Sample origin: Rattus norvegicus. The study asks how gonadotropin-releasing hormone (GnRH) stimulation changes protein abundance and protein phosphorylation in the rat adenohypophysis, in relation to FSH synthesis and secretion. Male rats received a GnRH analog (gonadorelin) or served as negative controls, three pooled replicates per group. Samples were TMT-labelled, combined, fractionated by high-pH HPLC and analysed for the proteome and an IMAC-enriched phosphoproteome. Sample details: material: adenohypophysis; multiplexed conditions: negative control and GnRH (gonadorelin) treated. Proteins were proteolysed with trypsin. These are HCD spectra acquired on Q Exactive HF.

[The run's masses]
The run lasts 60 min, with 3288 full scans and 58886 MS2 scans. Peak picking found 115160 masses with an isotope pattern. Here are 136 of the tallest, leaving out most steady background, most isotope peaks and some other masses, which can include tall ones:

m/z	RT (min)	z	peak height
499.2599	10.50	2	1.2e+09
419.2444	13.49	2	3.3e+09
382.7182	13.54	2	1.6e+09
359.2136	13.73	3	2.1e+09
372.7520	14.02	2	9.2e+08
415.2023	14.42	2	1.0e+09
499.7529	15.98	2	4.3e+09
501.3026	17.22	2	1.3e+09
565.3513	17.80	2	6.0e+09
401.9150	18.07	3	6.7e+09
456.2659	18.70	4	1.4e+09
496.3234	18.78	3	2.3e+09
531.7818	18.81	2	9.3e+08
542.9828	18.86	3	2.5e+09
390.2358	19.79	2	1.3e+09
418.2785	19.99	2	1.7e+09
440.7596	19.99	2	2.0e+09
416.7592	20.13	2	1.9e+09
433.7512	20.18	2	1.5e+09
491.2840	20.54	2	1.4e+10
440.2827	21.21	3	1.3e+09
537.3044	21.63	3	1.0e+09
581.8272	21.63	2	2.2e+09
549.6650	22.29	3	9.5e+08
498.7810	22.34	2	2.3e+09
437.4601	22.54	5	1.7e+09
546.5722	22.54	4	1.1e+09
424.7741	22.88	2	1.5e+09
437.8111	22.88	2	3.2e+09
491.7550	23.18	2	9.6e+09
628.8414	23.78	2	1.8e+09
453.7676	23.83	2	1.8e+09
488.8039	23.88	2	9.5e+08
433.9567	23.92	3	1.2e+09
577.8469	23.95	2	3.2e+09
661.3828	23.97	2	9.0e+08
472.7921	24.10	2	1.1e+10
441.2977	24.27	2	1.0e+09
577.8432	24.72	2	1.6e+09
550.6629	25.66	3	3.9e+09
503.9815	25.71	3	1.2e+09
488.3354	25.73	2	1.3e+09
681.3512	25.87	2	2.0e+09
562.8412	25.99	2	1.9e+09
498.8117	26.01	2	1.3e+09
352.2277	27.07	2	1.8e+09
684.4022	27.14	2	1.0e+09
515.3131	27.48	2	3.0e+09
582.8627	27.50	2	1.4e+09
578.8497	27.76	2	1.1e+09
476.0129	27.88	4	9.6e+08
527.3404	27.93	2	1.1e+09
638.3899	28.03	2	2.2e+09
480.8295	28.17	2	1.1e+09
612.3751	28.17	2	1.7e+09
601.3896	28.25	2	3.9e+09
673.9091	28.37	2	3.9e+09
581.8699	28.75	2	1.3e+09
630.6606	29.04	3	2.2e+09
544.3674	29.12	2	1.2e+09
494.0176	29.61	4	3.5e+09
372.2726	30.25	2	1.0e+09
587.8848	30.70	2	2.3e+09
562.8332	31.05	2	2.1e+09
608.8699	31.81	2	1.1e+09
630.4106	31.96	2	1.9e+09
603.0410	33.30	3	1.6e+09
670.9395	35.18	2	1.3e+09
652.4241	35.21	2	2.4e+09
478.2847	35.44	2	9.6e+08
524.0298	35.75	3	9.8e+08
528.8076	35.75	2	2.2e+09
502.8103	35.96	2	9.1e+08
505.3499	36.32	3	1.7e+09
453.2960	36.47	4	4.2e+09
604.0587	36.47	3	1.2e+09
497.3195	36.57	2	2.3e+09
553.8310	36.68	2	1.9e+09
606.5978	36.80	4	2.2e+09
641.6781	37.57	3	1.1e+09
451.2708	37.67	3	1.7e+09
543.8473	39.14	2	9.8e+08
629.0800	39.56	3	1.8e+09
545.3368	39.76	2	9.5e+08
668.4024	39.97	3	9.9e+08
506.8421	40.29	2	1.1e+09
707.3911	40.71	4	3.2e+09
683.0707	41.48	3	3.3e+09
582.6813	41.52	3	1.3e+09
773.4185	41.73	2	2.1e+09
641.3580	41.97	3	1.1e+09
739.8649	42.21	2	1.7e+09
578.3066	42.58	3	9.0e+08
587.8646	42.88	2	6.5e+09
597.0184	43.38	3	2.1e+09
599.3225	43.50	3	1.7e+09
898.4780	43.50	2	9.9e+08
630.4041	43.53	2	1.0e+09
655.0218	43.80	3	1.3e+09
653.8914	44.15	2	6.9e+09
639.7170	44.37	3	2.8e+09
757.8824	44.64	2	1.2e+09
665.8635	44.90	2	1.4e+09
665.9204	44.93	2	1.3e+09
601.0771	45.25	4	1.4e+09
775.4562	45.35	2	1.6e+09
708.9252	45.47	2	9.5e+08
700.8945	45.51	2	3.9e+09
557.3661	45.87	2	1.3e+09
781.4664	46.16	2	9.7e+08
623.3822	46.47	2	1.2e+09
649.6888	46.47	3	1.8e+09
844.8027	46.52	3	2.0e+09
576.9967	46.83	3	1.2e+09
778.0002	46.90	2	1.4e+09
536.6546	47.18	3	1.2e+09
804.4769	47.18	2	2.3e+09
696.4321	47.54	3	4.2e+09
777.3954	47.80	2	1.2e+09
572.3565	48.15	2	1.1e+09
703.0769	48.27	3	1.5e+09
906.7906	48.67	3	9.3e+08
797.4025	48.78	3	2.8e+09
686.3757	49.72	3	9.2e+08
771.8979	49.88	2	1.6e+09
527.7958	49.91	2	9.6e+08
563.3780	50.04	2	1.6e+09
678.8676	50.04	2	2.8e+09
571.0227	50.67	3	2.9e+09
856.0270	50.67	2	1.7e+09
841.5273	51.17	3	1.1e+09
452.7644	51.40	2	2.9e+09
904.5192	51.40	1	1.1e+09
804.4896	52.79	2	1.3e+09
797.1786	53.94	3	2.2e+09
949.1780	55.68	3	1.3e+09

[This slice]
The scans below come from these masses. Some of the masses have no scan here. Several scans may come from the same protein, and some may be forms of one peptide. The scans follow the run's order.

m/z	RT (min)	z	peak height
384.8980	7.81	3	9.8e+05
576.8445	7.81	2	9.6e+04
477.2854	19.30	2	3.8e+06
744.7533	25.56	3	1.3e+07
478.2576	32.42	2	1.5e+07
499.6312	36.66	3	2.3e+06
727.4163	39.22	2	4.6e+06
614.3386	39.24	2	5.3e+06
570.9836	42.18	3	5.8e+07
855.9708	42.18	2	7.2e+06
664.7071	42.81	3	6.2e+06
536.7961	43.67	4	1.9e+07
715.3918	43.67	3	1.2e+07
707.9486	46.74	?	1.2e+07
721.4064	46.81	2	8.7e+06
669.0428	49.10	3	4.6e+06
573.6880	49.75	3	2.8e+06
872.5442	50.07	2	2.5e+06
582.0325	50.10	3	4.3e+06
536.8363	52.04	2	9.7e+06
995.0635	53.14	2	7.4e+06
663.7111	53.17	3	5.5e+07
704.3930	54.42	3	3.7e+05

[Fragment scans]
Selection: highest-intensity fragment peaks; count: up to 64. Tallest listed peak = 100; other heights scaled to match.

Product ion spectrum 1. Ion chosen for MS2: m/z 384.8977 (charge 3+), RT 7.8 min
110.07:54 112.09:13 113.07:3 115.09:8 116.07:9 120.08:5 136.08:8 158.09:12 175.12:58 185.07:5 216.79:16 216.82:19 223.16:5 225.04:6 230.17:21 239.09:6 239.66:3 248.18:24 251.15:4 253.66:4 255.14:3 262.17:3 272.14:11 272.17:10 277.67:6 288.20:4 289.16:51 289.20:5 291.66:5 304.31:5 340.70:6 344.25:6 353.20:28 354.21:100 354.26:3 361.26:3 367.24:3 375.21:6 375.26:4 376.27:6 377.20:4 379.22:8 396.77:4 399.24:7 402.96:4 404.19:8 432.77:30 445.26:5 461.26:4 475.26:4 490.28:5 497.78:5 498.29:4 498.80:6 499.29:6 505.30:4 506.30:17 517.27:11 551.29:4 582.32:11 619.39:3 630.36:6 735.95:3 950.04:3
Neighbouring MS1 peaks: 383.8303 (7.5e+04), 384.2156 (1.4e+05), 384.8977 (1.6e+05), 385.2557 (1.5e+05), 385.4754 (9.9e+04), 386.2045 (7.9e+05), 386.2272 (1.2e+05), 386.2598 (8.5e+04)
Candidates, best first: {"(+229.16)-RHIIDNR": "95%"}
Assigned peaks: 110.07: imm. H, 112.09: imm. R-NH3, 158.09: y1-NH3+, 175.12: y1+, 230.17: intact tag, 253.66: b2-NH3++, 262.17: b2++, 272.14: y2-NH3+, 289.16: y2+, 375.21: y6-H2O++, 379.22: parent-NH3+++, 404.19: y3+, 432.77: b5++, 506.30: b2-NH3+, 517.27: y4+, 619.39: b3-NH3+, 630.36: y5+

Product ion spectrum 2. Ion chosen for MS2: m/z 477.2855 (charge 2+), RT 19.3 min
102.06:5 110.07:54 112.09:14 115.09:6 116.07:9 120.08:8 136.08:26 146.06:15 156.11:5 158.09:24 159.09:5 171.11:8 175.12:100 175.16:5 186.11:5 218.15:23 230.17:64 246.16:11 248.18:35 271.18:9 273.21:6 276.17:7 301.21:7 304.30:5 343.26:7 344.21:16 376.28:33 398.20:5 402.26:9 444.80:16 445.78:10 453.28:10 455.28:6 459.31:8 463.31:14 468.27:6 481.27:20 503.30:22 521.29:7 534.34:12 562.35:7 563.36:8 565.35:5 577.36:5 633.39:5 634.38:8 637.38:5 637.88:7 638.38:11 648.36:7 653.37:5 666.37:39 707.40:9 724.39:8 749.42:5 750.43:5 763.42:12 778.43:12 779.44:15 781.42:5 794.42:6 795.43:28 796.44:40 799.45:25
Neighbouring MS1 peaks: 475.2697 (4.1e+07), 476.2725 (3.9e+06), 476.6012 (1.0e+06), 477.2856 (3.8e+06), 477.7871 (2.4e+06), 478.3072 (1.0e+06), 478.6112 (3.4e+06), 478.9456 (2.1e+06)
Candidates, best first: unknown

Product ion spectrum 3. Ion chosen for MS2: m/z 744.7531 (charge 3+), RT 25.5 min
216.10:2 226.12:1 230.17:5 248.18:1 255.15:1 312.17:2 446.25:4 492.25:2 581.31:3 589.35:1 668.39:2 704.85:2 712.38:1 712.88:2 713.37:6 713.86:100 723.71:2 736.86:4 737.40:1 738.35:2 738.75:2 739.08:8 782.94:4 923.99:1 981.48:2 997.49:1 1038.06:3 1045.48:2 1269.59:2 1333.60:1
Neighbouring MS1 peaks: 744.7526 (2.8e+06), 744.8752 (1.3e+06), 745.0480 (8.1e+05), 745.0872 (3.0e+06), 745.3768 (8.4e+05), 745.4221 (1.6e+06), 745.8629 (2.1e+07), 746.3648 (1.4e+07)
Candidates, best first: {"(+229.16)-RSPSRPLPEVTDEYK(+229.16)": "60%", "another sequence or form": "40%"}
Assigned peaks: 230.17: intact tag, 668.39: y3+, 738.75: parent-H2O+++, 739.08: parent-NH3+++, 782.94: b12++, 923.99: y14++

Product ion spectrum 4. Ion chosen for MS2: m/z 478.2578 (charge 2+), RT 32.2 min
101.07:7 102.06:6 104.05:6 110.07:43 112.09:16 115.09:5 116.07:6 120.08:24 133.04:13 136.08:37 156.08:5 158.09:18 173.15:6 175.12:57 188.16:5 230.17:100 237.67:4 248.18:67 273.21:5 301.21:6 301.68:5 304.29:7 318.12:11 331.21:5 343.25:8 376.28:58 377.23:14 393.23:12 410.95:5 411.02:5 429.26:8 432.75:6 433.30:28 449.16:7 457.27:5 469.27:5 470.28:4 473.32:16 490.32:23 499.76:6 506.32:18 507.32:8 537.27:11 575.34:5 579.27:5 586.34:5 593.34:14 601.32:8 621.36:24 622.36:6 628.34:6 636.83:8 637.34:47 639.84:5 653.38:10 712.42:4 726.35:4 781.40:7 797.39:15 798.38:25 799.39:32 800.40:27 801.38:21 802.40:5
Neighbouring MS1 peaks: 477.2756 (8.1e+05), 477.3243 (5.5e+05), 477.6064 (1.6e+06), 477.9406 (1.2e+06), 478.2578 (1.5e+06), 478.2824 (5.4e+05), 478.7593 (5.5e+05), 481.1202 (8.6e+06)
Candidates, best first: no confident match

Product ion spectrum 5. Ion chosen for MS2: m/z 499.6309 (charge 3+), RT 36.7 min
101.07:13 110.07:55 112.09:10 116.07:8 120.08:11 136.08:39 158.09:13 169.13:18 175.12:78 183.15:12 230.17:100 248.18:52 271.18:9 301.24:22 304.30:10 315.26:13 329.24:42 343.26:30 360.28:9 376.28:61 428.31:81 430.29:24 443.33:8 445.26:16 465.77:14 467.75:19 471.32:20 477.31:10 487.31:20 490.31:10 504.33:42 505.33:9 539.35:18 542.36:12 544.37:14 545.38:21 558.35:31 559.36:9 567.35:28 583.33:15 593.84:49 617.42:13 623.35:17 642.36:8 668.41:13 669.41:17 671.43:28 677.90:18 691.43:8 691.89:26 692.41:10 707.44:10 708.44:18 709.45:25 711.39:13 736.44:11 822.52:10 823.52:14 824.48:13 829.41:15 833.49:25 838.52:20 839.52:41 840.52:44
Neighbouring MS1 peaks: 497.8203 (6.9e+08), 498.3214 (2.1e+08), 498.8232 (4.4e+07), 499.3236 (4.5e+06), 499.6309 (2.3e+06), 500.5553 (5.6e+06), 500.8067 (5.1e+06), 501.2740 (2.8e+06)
Candidates, best first: {"(+229.16)-LSHPPLFTTVR": "99%"}
Assigned peaks: 110.07: imm. H, 112.09: imm. R-NH3, 120.08: imm. F, 158.09: y1-NH3+, 175.12: y1+, 230.17: intact tag, 315.26: a1+, 343.26: b1+, 430.29: b2+, 465.77: y8++, 539.35: a3+, 567.35: b3+, 623.35: y5+, 736.44: y6+, 833.49: y7+

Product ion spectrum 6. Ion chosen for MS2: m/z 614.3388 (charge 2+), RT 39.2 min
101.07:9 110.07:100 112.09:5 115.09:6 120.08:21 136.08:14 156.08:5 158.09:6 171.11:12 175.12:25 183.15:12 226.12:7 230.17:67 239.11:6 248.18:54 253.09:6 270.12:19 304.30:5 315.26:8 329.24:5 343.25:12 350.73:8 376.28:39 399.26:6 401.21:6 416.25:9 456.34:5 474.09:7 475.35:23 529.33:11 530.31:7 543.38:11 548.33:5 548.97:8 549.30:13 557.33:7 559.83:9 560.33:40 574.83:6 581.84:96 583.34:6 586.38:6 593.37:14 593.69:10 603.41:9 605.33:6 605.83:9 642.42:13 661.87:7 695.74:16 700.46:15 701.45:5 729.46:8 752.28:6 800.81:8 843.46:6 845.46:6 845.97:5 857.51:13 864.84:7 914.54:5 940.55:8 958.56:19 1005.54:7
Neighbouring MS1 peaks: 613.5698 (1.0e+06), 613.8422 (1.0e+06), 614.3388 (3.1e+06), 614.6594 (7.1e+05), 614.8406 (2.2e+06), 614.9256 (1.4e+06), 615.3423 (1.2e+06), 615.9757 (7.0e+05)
Candidates, best first: {"(+229.16)-WILSQTHN": "75%", "another sequence or form": "25%"}
Assigned peaks: 101.07: imm. Q, 110.07: imm. H, 230.17: intact tag, 253.09: y2-NH3+, 270.12: y2+, 416.25: b1+, 529.33: b2+, 605.33: parent-H2O++, 605.83: parent-NH3++, 642.42: b3+, 701.45: a4+, 729.46: b4+, 857.51: b5+, 940.55: b6-H2O+, 958.56: b6+

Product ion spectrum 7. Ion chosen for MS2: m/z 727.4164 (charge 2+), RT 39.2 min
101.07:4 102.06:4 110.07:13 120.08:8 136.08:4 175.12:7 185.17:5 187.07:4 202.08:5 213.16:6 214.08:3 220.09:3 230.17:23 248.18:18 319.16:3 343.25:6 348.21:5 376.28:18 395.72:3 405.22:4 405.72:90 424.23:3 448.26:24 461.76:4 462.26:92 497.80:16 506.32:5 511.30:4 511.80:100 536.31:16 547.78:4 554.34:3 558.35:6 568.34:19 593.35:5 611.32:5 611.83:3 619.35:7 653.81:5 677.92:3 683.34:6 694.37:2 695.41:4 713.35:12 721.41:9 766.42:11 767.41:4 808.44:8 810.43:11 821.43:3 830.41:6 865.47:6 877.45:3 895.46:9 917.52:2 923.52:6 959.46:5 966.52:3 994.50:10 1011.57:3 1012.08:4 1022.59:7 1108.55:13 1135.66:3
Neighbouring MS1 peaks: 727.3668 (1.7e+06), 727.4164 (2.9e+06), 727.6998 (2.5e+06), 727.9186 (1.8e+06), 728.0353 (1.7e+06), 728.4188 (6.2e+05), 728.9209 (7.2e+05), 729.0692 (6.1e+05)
Candidates, best first: {"(+229.16)-SQIHDIVLVGGS": "99%"}
Assigned peaks: 101.07: imm. Q, 110.07: imm. H, 202.08: y3-H2O+, 220.09: y3+, 230.17: intact tag, 319.16: y4+, 462.26: b6++, 511.80: b7++, 558.35: b3+, 568.34: b8++, 695.41: b4+, 810.43: b5+, 923.52: b6+, 1022.59: b7+, 1135.66: b8+

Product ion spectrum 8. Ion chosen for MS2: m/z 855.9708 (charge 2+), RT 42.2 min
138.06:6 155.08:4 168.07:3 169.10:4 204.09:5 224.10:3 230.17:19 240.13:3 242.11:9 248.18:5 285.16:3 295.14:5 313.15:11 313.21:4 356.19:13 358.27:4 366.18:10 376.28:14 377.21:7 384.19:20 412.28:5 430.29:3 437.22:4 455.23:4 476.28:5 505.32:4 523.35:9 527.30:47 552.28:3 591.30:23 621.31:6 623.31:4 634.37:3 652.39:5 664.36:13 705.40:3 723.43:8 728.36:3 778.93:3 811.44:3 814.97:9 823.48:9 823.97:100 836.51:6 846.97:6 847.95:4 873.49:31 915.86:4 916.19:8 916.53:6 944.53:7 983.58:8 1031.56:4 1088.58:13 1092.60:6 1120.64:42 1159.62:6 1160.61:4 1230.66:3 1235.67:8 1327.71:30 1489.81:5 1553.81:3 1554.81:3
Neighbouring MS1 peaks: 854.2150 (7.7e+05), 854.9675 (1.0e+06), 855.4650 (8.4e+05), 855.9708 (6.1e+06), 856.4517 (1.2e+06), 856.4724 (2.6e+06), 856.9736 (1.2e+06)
Candidates, best first: {"(+229.16)-M(+15.99)VN(+0.98)HFIAEFK(+229.16)": "99%"}
Assigned peaks: 230.17: intact tag, 358.27: y1-H2O+, 376.28: y1+, 377.21: b1+, 412.28: b2-CH4SO+, 476.28: b2+, 523.35: y2+, 527.30: b3-CH4SO+, 591.30: b3+, 652.39: y3+, 664.36: b4-CH4SO+, 723.43: y4+, 728.36: b4+, 823.97: parent-CH4SO++, 836.51: y5+, 846.97: parent-H2O++, 983.58: y6+, 1120.64: y7+, 1235.67: y8+

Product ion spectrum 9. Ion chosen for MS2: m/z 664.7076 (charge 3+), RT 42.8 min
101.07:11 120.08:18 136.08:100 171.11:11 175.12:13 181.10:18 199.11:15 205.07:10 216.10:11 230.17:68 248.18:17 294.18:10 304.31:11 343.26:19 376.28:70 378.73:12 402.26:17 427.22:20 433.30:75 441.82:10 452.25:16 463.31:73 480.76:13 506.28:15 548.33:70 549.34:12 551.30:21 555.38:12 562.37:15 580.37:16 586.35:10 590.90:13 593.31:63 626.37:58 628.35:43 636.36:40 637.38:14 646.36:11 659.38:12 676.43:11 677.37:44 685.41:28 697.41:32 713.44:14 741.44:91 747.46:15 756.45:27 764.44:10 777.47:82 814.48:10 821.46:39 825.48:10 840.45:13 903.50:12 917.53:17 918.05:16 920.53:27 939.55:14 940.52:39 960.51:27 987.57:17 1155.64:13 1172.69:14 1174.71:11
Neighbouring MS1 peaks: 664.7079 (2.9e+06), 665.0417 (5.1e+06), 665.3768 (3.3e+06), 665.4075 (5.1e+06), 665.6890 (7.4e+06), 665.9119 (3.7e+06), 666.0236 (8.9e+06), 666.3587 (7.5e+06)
Candidates, best first: {"(+229.16)-TAPEIPTIDQAYSK(+229.16)": "99%"}
Assigned peaks: 101.07: imm. Q, 136.08: imm. Y, 230.17: intact tag, 376.28: y1+, 402.26: b2+, 427.22: internal PTID, 463.31: y2+, 626.37: y3+, 628.35: b4+, 697.41: y4+, 713.44: a5+, 741.44: b5+, 825.48: y5+, 939.55: b7+

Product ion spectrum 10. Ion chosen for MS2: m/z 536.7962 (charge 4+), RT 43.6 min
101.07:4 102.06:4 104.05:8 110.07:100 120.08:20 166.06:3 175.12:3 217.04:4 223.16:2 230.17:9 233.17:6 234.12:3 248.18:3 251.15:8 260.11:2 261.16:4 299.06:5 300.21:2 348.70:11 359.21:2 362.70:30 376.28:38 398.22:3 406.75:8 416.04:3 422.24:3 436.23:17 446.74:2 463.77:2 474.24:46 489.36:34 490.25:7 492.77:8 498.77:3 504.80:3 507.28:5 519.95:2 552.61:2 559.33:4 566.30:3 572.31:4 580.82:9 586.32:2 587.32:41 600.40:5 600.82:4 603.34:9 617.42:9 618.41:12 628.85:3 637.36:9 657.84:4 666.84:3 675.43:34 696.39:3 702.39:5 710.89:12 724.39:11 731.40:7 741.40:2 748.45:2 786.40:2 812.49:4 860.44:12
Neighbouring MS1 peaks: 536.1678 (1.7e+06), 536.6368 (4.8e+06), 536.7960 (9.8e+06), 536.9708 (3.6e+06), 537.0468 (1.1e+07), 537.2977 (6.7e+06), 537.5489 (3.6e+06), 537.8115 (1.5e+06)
Candidates, best first: {"(+229.16)-EDLHFLFSNHGEIK(+229.16)": "99%"}
Assigned peaks: 102.06: imm. E, 110.07: imm. H, 120.08: imm. F, 223.16: internal LH-CO, 230.17: intact tag, 233.17: internal FL-CO, 251.15: internal LH, 261.16: internal FL, 359.21: b1+, 362.70: b4++, 376.28: y1+, 398.22: internal LHF, 406.75: y5++, 436.23: b5++, 463.77: y6++, 474.24: b2+, 489.36: y2+, 492.77: b6++, 498.77: y7-NH3++, 507.28: y7++, 519.95: y11+++, 552.61: b12+++, 559.33: a3+, 566.30: b7++, 572.31: y8-NH3++, 580.82: y8++, 587.32: b3+, 600.82: b8-H2O++, 618.41: y3+, 628.85: y9-NH3++, 637.36: y9++, 657.84: b9-H2O++, 666.84: b9++, 675.43: y4+, 696.39: a4+, 702.39: y10-NH3++, 710.89: y10++, 724.39: b4+, 812.49: y5+
Looks chimeric with: (+229.16)-MELQEMQLK(+229.16)/3 at m/z 536.64, with 490.25: b2+, 603.34: b3+, 617.42: y3+, 731.40: b4+, 860.44: b5+

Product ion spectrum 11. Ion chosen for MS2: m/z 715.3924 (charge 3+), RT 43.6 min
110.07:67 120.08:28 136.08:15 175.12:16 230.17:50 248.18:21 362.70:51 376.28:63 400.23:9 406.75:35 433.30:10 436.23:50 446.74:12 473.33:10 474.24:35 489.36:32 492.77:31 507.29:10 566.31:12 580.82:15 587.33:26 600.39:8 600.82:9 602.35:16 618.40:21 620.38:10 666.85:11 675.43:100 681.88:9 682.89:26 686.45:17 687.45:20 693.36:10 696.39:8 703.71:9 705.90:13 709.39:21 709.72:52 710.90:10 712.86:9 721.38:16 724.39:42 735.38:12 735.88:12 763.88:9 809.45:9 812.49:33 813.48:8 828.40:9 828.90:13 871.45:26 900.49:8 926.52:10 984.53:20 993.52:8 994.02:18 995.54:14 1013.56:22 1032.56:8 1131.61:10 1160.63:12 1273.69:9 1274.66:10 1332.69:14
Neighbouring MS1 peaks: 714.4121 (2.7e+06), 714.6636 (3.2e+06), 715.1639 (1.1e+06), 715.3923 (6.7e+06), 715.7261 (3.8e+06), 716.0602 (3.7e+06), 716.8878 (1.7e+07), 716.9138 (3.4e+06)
Same neutral mass as scan 10, at another charge and at about the same time. Shared peaks include that scan's y2+, y3+, y4+, y5+, y5++, y7++, y8++ and y10++.
Candidates, best first: {"(+229.16)-EDLHFLFSNHGEIK(+229.16)": "99%"}
Assigned peaks: 110.07: imm. H, 120.08: imm. F, 230.17: intact tag, 362.70: b4++, 376.28: y1+, 406.75: y5++, 436.23: b5++, 474.24: b2+, 489.36: y2+, 492.77: b6++, 507.29: y7++, 566.31: b7++, 580.82: y8++, 587.33: b3+, 600.39: y3-H2O+, 600.82: b8-H2O++, 618.40: y3+, 666.85: b9++, 675.43: y4+, 696.39: a4+, 709.39: parent-H2O+++, 709.72: parent-NH3+++, 710.90: y10++, 724.39: b4+, 735.38: b10++, 735.88: b10++ isotope, 812.49: y5+, 828.40: b12++, 828.90: b12++ isotope, 871.45: b5+, 926.52: y6+, 984.53: b6+, 1013.56: y7+, 1131.61: b7+, 1160.63: y8+, 1332.69: b9+

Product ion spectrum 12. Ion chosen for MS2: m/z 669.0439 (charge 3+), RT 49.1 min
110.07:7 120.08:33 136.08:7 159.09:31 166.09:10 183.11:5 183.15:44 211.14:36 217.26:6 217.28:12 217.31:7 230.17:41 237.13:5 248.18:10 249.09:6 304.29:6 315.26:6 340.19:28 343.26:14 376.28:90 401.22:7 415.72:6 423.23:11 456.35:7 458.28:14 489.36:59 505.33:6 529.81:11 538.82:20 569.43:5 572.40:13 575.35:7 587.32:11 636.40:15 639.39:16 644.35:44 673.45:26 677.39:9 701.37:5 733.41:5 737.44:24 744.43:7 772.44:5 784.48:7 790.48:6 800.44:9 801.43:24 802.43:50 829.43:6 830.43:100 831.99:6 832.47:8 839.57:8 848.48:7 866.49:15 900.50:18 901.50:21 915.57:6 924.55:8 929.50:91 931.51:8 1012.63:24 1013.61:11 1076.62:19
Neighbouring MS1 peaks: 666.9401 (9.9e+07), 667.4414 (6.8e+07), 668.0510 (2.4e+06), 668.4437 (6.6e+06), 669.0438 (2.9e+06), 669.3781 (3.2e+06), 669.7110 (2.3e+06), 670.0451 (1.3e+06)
Candidates, best first: {"(+229.16)-LDEGWVPLETM(+15.99)IK(+229.16)": "99%"}
Assigned peaks: 159.09: imm. W, 183.15: internal PL-CO, 211.14: internal PL, 230.17: intact tag, 249.09: internal TM(+15.99), 315.26: a1+, 340.19: internal PLE, 343.26: b1+, 376.28: y1+, 458.28: b2+, 489.36: y2+, 529.81: y7-H2O++, 538.82: y7++, 572.40: y3-CH4SO+, 587.32: b3+, 636.40: y3+, 644.35: b4+, 673.45: y4-CH4SO+, 737.44: y4+, 802.43: a5+, 830.43: b5+, 848.48: y5-H2O+, 866.49: y5+, 901.50: a6+, 915.57: y6-CH4SO+, 929.50: b6+, 1012.63: y7-CH4SO+, 1076.62: y7+

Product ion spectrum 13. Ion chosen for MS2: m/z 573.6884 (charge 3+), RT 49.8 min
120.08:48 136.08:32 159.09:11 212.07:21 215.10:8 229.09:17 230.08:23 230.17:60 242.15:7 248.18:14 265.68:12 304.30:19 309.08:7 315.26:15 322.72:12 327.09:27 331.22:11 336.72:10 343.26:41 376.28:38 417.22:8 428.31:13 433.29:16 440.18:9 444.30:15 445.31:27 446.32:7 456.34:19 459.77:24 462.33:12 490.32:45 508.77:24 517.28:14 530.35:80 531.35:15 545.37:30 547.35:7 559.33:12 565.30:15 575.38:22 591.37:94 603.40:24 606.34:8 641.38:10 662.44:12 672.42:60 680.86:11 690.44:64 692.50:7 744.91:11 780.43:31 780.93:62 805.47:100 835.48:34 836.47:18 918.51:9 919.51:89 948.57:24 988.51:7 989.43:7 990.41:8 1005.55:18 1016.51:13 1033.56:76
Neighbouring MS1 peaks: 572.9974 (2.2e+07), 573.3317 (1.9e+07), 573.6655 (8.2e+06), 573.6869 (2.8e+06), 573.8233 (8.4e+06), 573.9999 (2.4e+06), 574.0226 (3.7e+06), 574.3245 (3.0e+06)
Candidates, best first: {"(+229.16)-ESLIYLLQPGK(+229.16)": "99%"}
Assigned peaks: 136.08: imm. Y, 230.17: intact tag, 265.68: y3++, 331.22: a1+, 376.28: y1+, 433.29: y2+, 530.35: y3+, 559.33: b3+, 641.38: y4-NH3+, 672.42: b4+, 835.48: b5+, 948.57: b6+

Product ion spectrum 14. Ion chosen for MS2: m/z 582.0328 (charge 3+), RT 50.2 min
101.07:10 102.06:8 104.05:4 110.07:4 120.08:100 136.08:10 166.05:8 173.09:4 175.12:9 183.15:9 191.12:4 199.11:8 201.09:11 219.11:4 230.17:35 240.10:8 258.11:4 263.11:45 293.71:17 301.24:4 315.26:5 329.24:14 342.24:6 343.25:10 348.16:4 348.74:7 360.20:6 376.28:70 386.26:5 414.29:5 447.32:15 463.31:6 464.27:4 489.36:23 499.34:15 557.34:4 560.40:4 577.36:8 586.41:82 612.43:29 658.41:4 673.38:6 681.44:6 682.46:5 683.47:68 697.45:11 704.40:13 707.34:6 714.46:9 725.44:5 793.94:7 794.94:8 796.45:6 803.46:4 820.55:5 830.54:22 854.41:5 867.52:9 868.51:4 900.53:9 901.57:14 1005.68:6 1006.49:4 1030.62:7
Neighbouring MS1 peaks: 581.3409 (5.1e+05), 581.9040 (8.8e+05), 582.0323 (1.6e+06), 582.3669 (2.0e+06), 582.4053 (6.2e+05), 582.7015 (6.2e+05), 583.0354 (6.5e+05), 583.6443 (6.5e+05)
Candidates, best first: {"(+229.16)-GVLLAFAEQPIK(+229.16)": "98%"}
Assigned peaks: 101.07: imm. Q, 102.06: imm. E, 120.08: imm. F, 173.09: internal AE-CO, 191.12: internal AF-CO, 201.09: internal AE, 219.11: internal AF, 230.17: intact tag, 240.10: internal EQ-H2O, 258.11: internal EQ, 293.71: y3++, 348.16: internal FAE, 376.28: y1+, 386.26: b2+, 489.36: y2+, 499.34: b3+, 586.41: y3+, 612.43: b4+, 683.47: b5+, 697.45: y4-NH3+, 830.54: b6+, 901.57: b7+, 1030.62: b8+

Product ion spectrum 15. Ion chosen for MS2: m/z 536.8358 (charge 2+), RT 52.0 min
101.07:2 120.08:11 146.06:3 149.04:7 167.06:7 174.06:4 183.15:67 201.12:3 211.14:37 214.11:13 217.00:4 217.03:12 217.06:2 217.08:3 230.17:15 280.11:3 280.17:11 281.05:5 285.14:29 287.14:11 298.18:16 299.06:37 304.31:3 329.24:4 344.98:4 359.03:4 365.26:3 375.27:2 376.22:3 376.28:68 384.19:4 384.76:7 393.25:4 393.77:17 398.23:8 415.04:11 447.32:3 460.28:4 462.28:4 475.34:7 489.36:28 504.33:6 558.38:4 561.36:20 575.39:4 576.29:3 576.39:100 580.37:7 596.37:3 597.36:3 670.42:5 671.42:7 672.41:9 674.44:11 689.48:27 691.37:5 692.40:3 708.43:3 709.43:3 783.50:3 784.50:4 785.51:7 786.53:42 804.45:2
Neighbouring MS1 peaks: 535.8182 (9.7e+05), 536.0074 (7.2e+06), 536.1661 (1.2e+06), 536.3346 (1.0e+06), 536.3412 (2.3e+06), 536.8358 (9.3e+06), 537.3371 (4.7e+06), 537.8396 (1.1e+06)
Candidates, best first: {"(+42.01)-MLPLSIK(+229.16)": "99%"}
Assigned peaks: 146.06: a1+, 174.06: b1+, 183.15: internal LP-CO, 201.12: internal LS, 211.14: internal LP, 230.17: intact tag, 280.17: internal PLS-H2O, 287.14: b2+, 298.18: internal PLS, 376.28: y1+, 384.19: b3+, 384.76: y5-H2O++, 393.77: y5++, 489.36: y2+, 558.38: y3-H2O+, 576.39: y3+, 689.48: y4+, 786.53: y5+
Looks chimeric with: (+229.16)-VMPLIIQGFK(+229.16)/3 at m/z 535.34, with 460.28: b2+, 580.37: y3+, 670.42: b4+, 708.43: y4+, 783.50: b5+

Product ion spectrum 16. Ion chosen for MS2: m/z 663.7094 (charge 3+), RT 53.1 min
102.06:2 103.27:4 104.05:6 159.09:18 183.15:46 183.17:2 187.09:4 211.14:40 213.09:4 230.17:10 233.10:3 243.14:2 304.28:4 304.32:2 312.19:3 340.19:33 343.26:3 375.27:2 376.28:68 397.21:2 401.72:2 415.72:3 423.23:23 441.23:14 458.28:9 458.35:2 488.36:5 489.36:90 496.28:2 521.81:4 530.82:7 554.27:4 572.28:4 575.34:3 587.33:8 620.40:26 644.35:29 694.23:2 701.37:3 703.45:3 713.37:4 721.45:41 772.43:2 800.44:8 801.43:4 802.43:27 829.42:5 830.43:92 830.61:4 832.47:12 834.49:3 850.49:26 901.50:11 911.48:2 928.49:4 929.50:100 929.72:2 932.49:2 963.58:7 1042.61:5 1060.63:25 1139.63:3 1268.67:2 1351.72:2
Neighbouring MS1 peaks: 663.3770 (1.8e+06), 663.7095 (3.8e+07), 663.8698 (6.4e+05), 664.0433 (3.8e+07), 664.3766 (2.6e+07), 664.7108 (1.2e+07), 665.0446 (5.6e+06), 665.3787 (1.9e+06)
Relative to scan 12, the neutral mass is about 16.00 Da lighter. Recurring here: scan 12's b1+, b2+, b3+, b4+, b5+, b6+, y1+ and y2+. Moved by the same mass, divided by the ion's charge: that scan's y3+ to 620.40, y4+ to 721.45, y5+ to 850.49, y7+ to 1060.63, y7++ to 530.82.
Candidates, best first: {"(+229.16)-LDEGWVPLETMIK(+229.16)": "99%"}
Assigned peaks: 102.06: imm. E, 104.05: imm. M, 159.09: imm. W, 183.15: internal PL-CO, 211.14: internal PL, 230.17: intact tag, 233.10: internal TM, 243.14: internal LE, 340.19: internal PLE, 343.26: b1+, 376.28: y1+, 441.23: internal PLET, 458.28: b2+, 489.36: y2+, 521.81: y7-H2O++, 530.82: y7++, 572.28: internal PLETM, 587.33: b3+, 620.40: y3+, 644.35: b4+, 721.45: y4+, 802.43: a5+, 830.43: b5+, 850.49: y5+, 901.50: a6+, 911.48: b6-H2O+, 929.50: b6+, 963.58: y6+, 1042.61: y7-H2O+, 1060.63: y7+, 1139.63: b8+, 1268.67: b9+, 1351.72: b10-H2O+

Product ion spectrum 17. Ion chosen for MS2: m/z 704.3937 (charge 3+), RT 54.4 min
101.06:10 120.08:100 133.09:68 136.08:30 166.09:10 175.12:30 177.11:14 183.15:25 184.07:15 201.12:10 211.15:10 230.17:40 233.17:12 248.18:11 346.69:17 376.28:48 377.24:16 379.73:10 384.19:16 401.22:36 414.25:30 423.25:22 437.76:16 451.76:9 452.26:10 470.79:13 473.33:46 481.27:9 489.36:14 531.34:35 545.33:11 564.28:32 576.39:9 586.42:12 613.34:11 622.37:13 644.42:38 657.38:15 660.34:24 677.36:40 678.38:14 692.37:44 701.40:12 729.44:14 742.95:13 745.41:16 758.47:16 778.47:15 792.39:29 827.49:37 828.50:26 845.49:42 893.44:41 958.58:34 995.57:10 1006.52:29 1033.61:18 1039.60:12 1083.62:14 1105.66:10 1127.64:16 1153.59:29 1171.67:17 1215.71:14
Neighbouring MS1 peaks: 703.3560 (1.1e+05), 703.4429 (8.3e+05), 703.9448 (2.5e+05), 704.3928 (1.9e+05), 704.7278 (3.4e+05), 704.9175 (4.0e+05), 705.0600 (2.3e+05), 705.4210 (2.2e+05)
Candidates, best first: {"(+229.16)-STLINSLFLTDLYPER": "99%"}
Assigned peaks: 120.08: imm. F, 136.08: imm. Y, 175.12: y1+, 201.12: internal SL, 230.17: intact tag, 384.19: y3-NH3+, 401.22: y3+, 531.34: b3+, 564.28: y4+, 644.42: b4+, 660.34: y5-NH3+, 677.36: y5+, 758.47: b5+, 792.39: y6+, 827.49: b6-H2O+, 845.49: b6+, 893.44: y7+, 958.58: b7+, 1006.52: y8+, 1105.66: b8+, 1153.59: y9+

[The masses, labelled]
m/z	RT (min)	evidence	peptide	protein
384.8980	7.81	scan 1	(+229.16)-RHIIDNR	Septin2
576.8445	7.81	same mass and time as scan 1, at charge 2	(+229.16)-RHIIDNR	Septin2
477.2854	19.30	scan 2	unlabelled	-
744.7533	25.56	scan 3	(+229.16)-RSPSRPLPEVTDEYK(+229.16) (uncertain)	Ssb, if the peptide is right
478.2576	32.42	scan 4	unlabelled	-
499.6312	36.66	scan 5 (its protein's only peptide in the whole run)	(+229.16)-LSHPPLFTTVR	Nsun6 (rests on one peptide)
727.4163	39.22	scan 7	(+229.16)-SQIHDIVLVGGS	Hspa8
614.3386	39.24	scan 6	(+229.16)-WILSQTHN (uncertain)	Slc30a7, if the peptide is right
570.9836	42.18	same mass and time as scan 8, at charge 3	(+229.16)-M(+15.99)VN(+0.98)HFIAEFK(+229.16)	Hspa8
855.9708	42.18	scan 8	(+229.16)-M(+15.99)VN(+0.98)HFIAEFK(+229.16)	Hspa8
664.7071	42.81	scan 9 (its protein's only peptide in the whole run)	(+229.16)-TAPEIPTIDQAYSK(+229.16)	Fndc7 (rests on one peptide)
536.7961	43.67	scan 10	(+229.16)-EDLHFLFSNHGEIK(+229.16)	a variant or close relative of Ssb
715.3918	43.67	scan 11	(+229.16)-EDLHFLFSNHGEIK(+229.16)	a variant or close relative of Ssb
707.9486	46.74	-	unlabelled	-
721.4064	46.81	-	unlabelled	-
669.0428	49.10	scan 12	(+229.16)-LDEGWVPLETM(+15.99)IK(+229.16)	Ssb
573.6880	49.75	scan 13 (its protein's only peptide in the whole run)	(+229.16)-ESLIYLLQPGK(+229.16)	Tpk1 (rests on one peptide)
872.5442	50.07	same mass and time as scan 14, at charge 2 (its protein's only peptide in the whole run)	(+229.16)-GVLLAFAEQPIK(+229.16)	Fggy (rests on one peptide)
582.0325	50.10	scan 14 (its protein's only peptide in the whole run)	(+229.16)-GVLLAFAEQPIK(+229.16)	Fggy (rests on one peptide)
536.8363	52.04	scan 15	(+42.01)-MLPLSIK(+229.16)	Slc30a7
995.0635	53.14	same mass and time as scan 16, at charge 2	(+229.16)-LDEGWVPLETMIK(+229.16)	Ssb
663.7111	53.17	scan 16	(+229.16)-LDEGWVPLETMIK(+229.16)	Ssb
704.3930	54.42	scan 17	(+229.16)-STLINSLFLTDLYPER	Septin2

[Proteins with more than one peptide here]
- Scans 1 and 17: 2 peptides of Septin-2 (Septin2, Q91Y81). These scans cover residues 51-66 and 139-145 of its 361 residues.
- Scans 7 and 8: 2 peptides of Heat shock cognate 71 kDa protein (Hspa8, P63018). These scans cover residues 237-246 and 329-340 of its 646 residues.
- Scans 10, 11, 12 and 16: 2 peptides of Lupus La protein homolog (Ssb, P38656) or of its close relatives. Scan 3 may belong here too.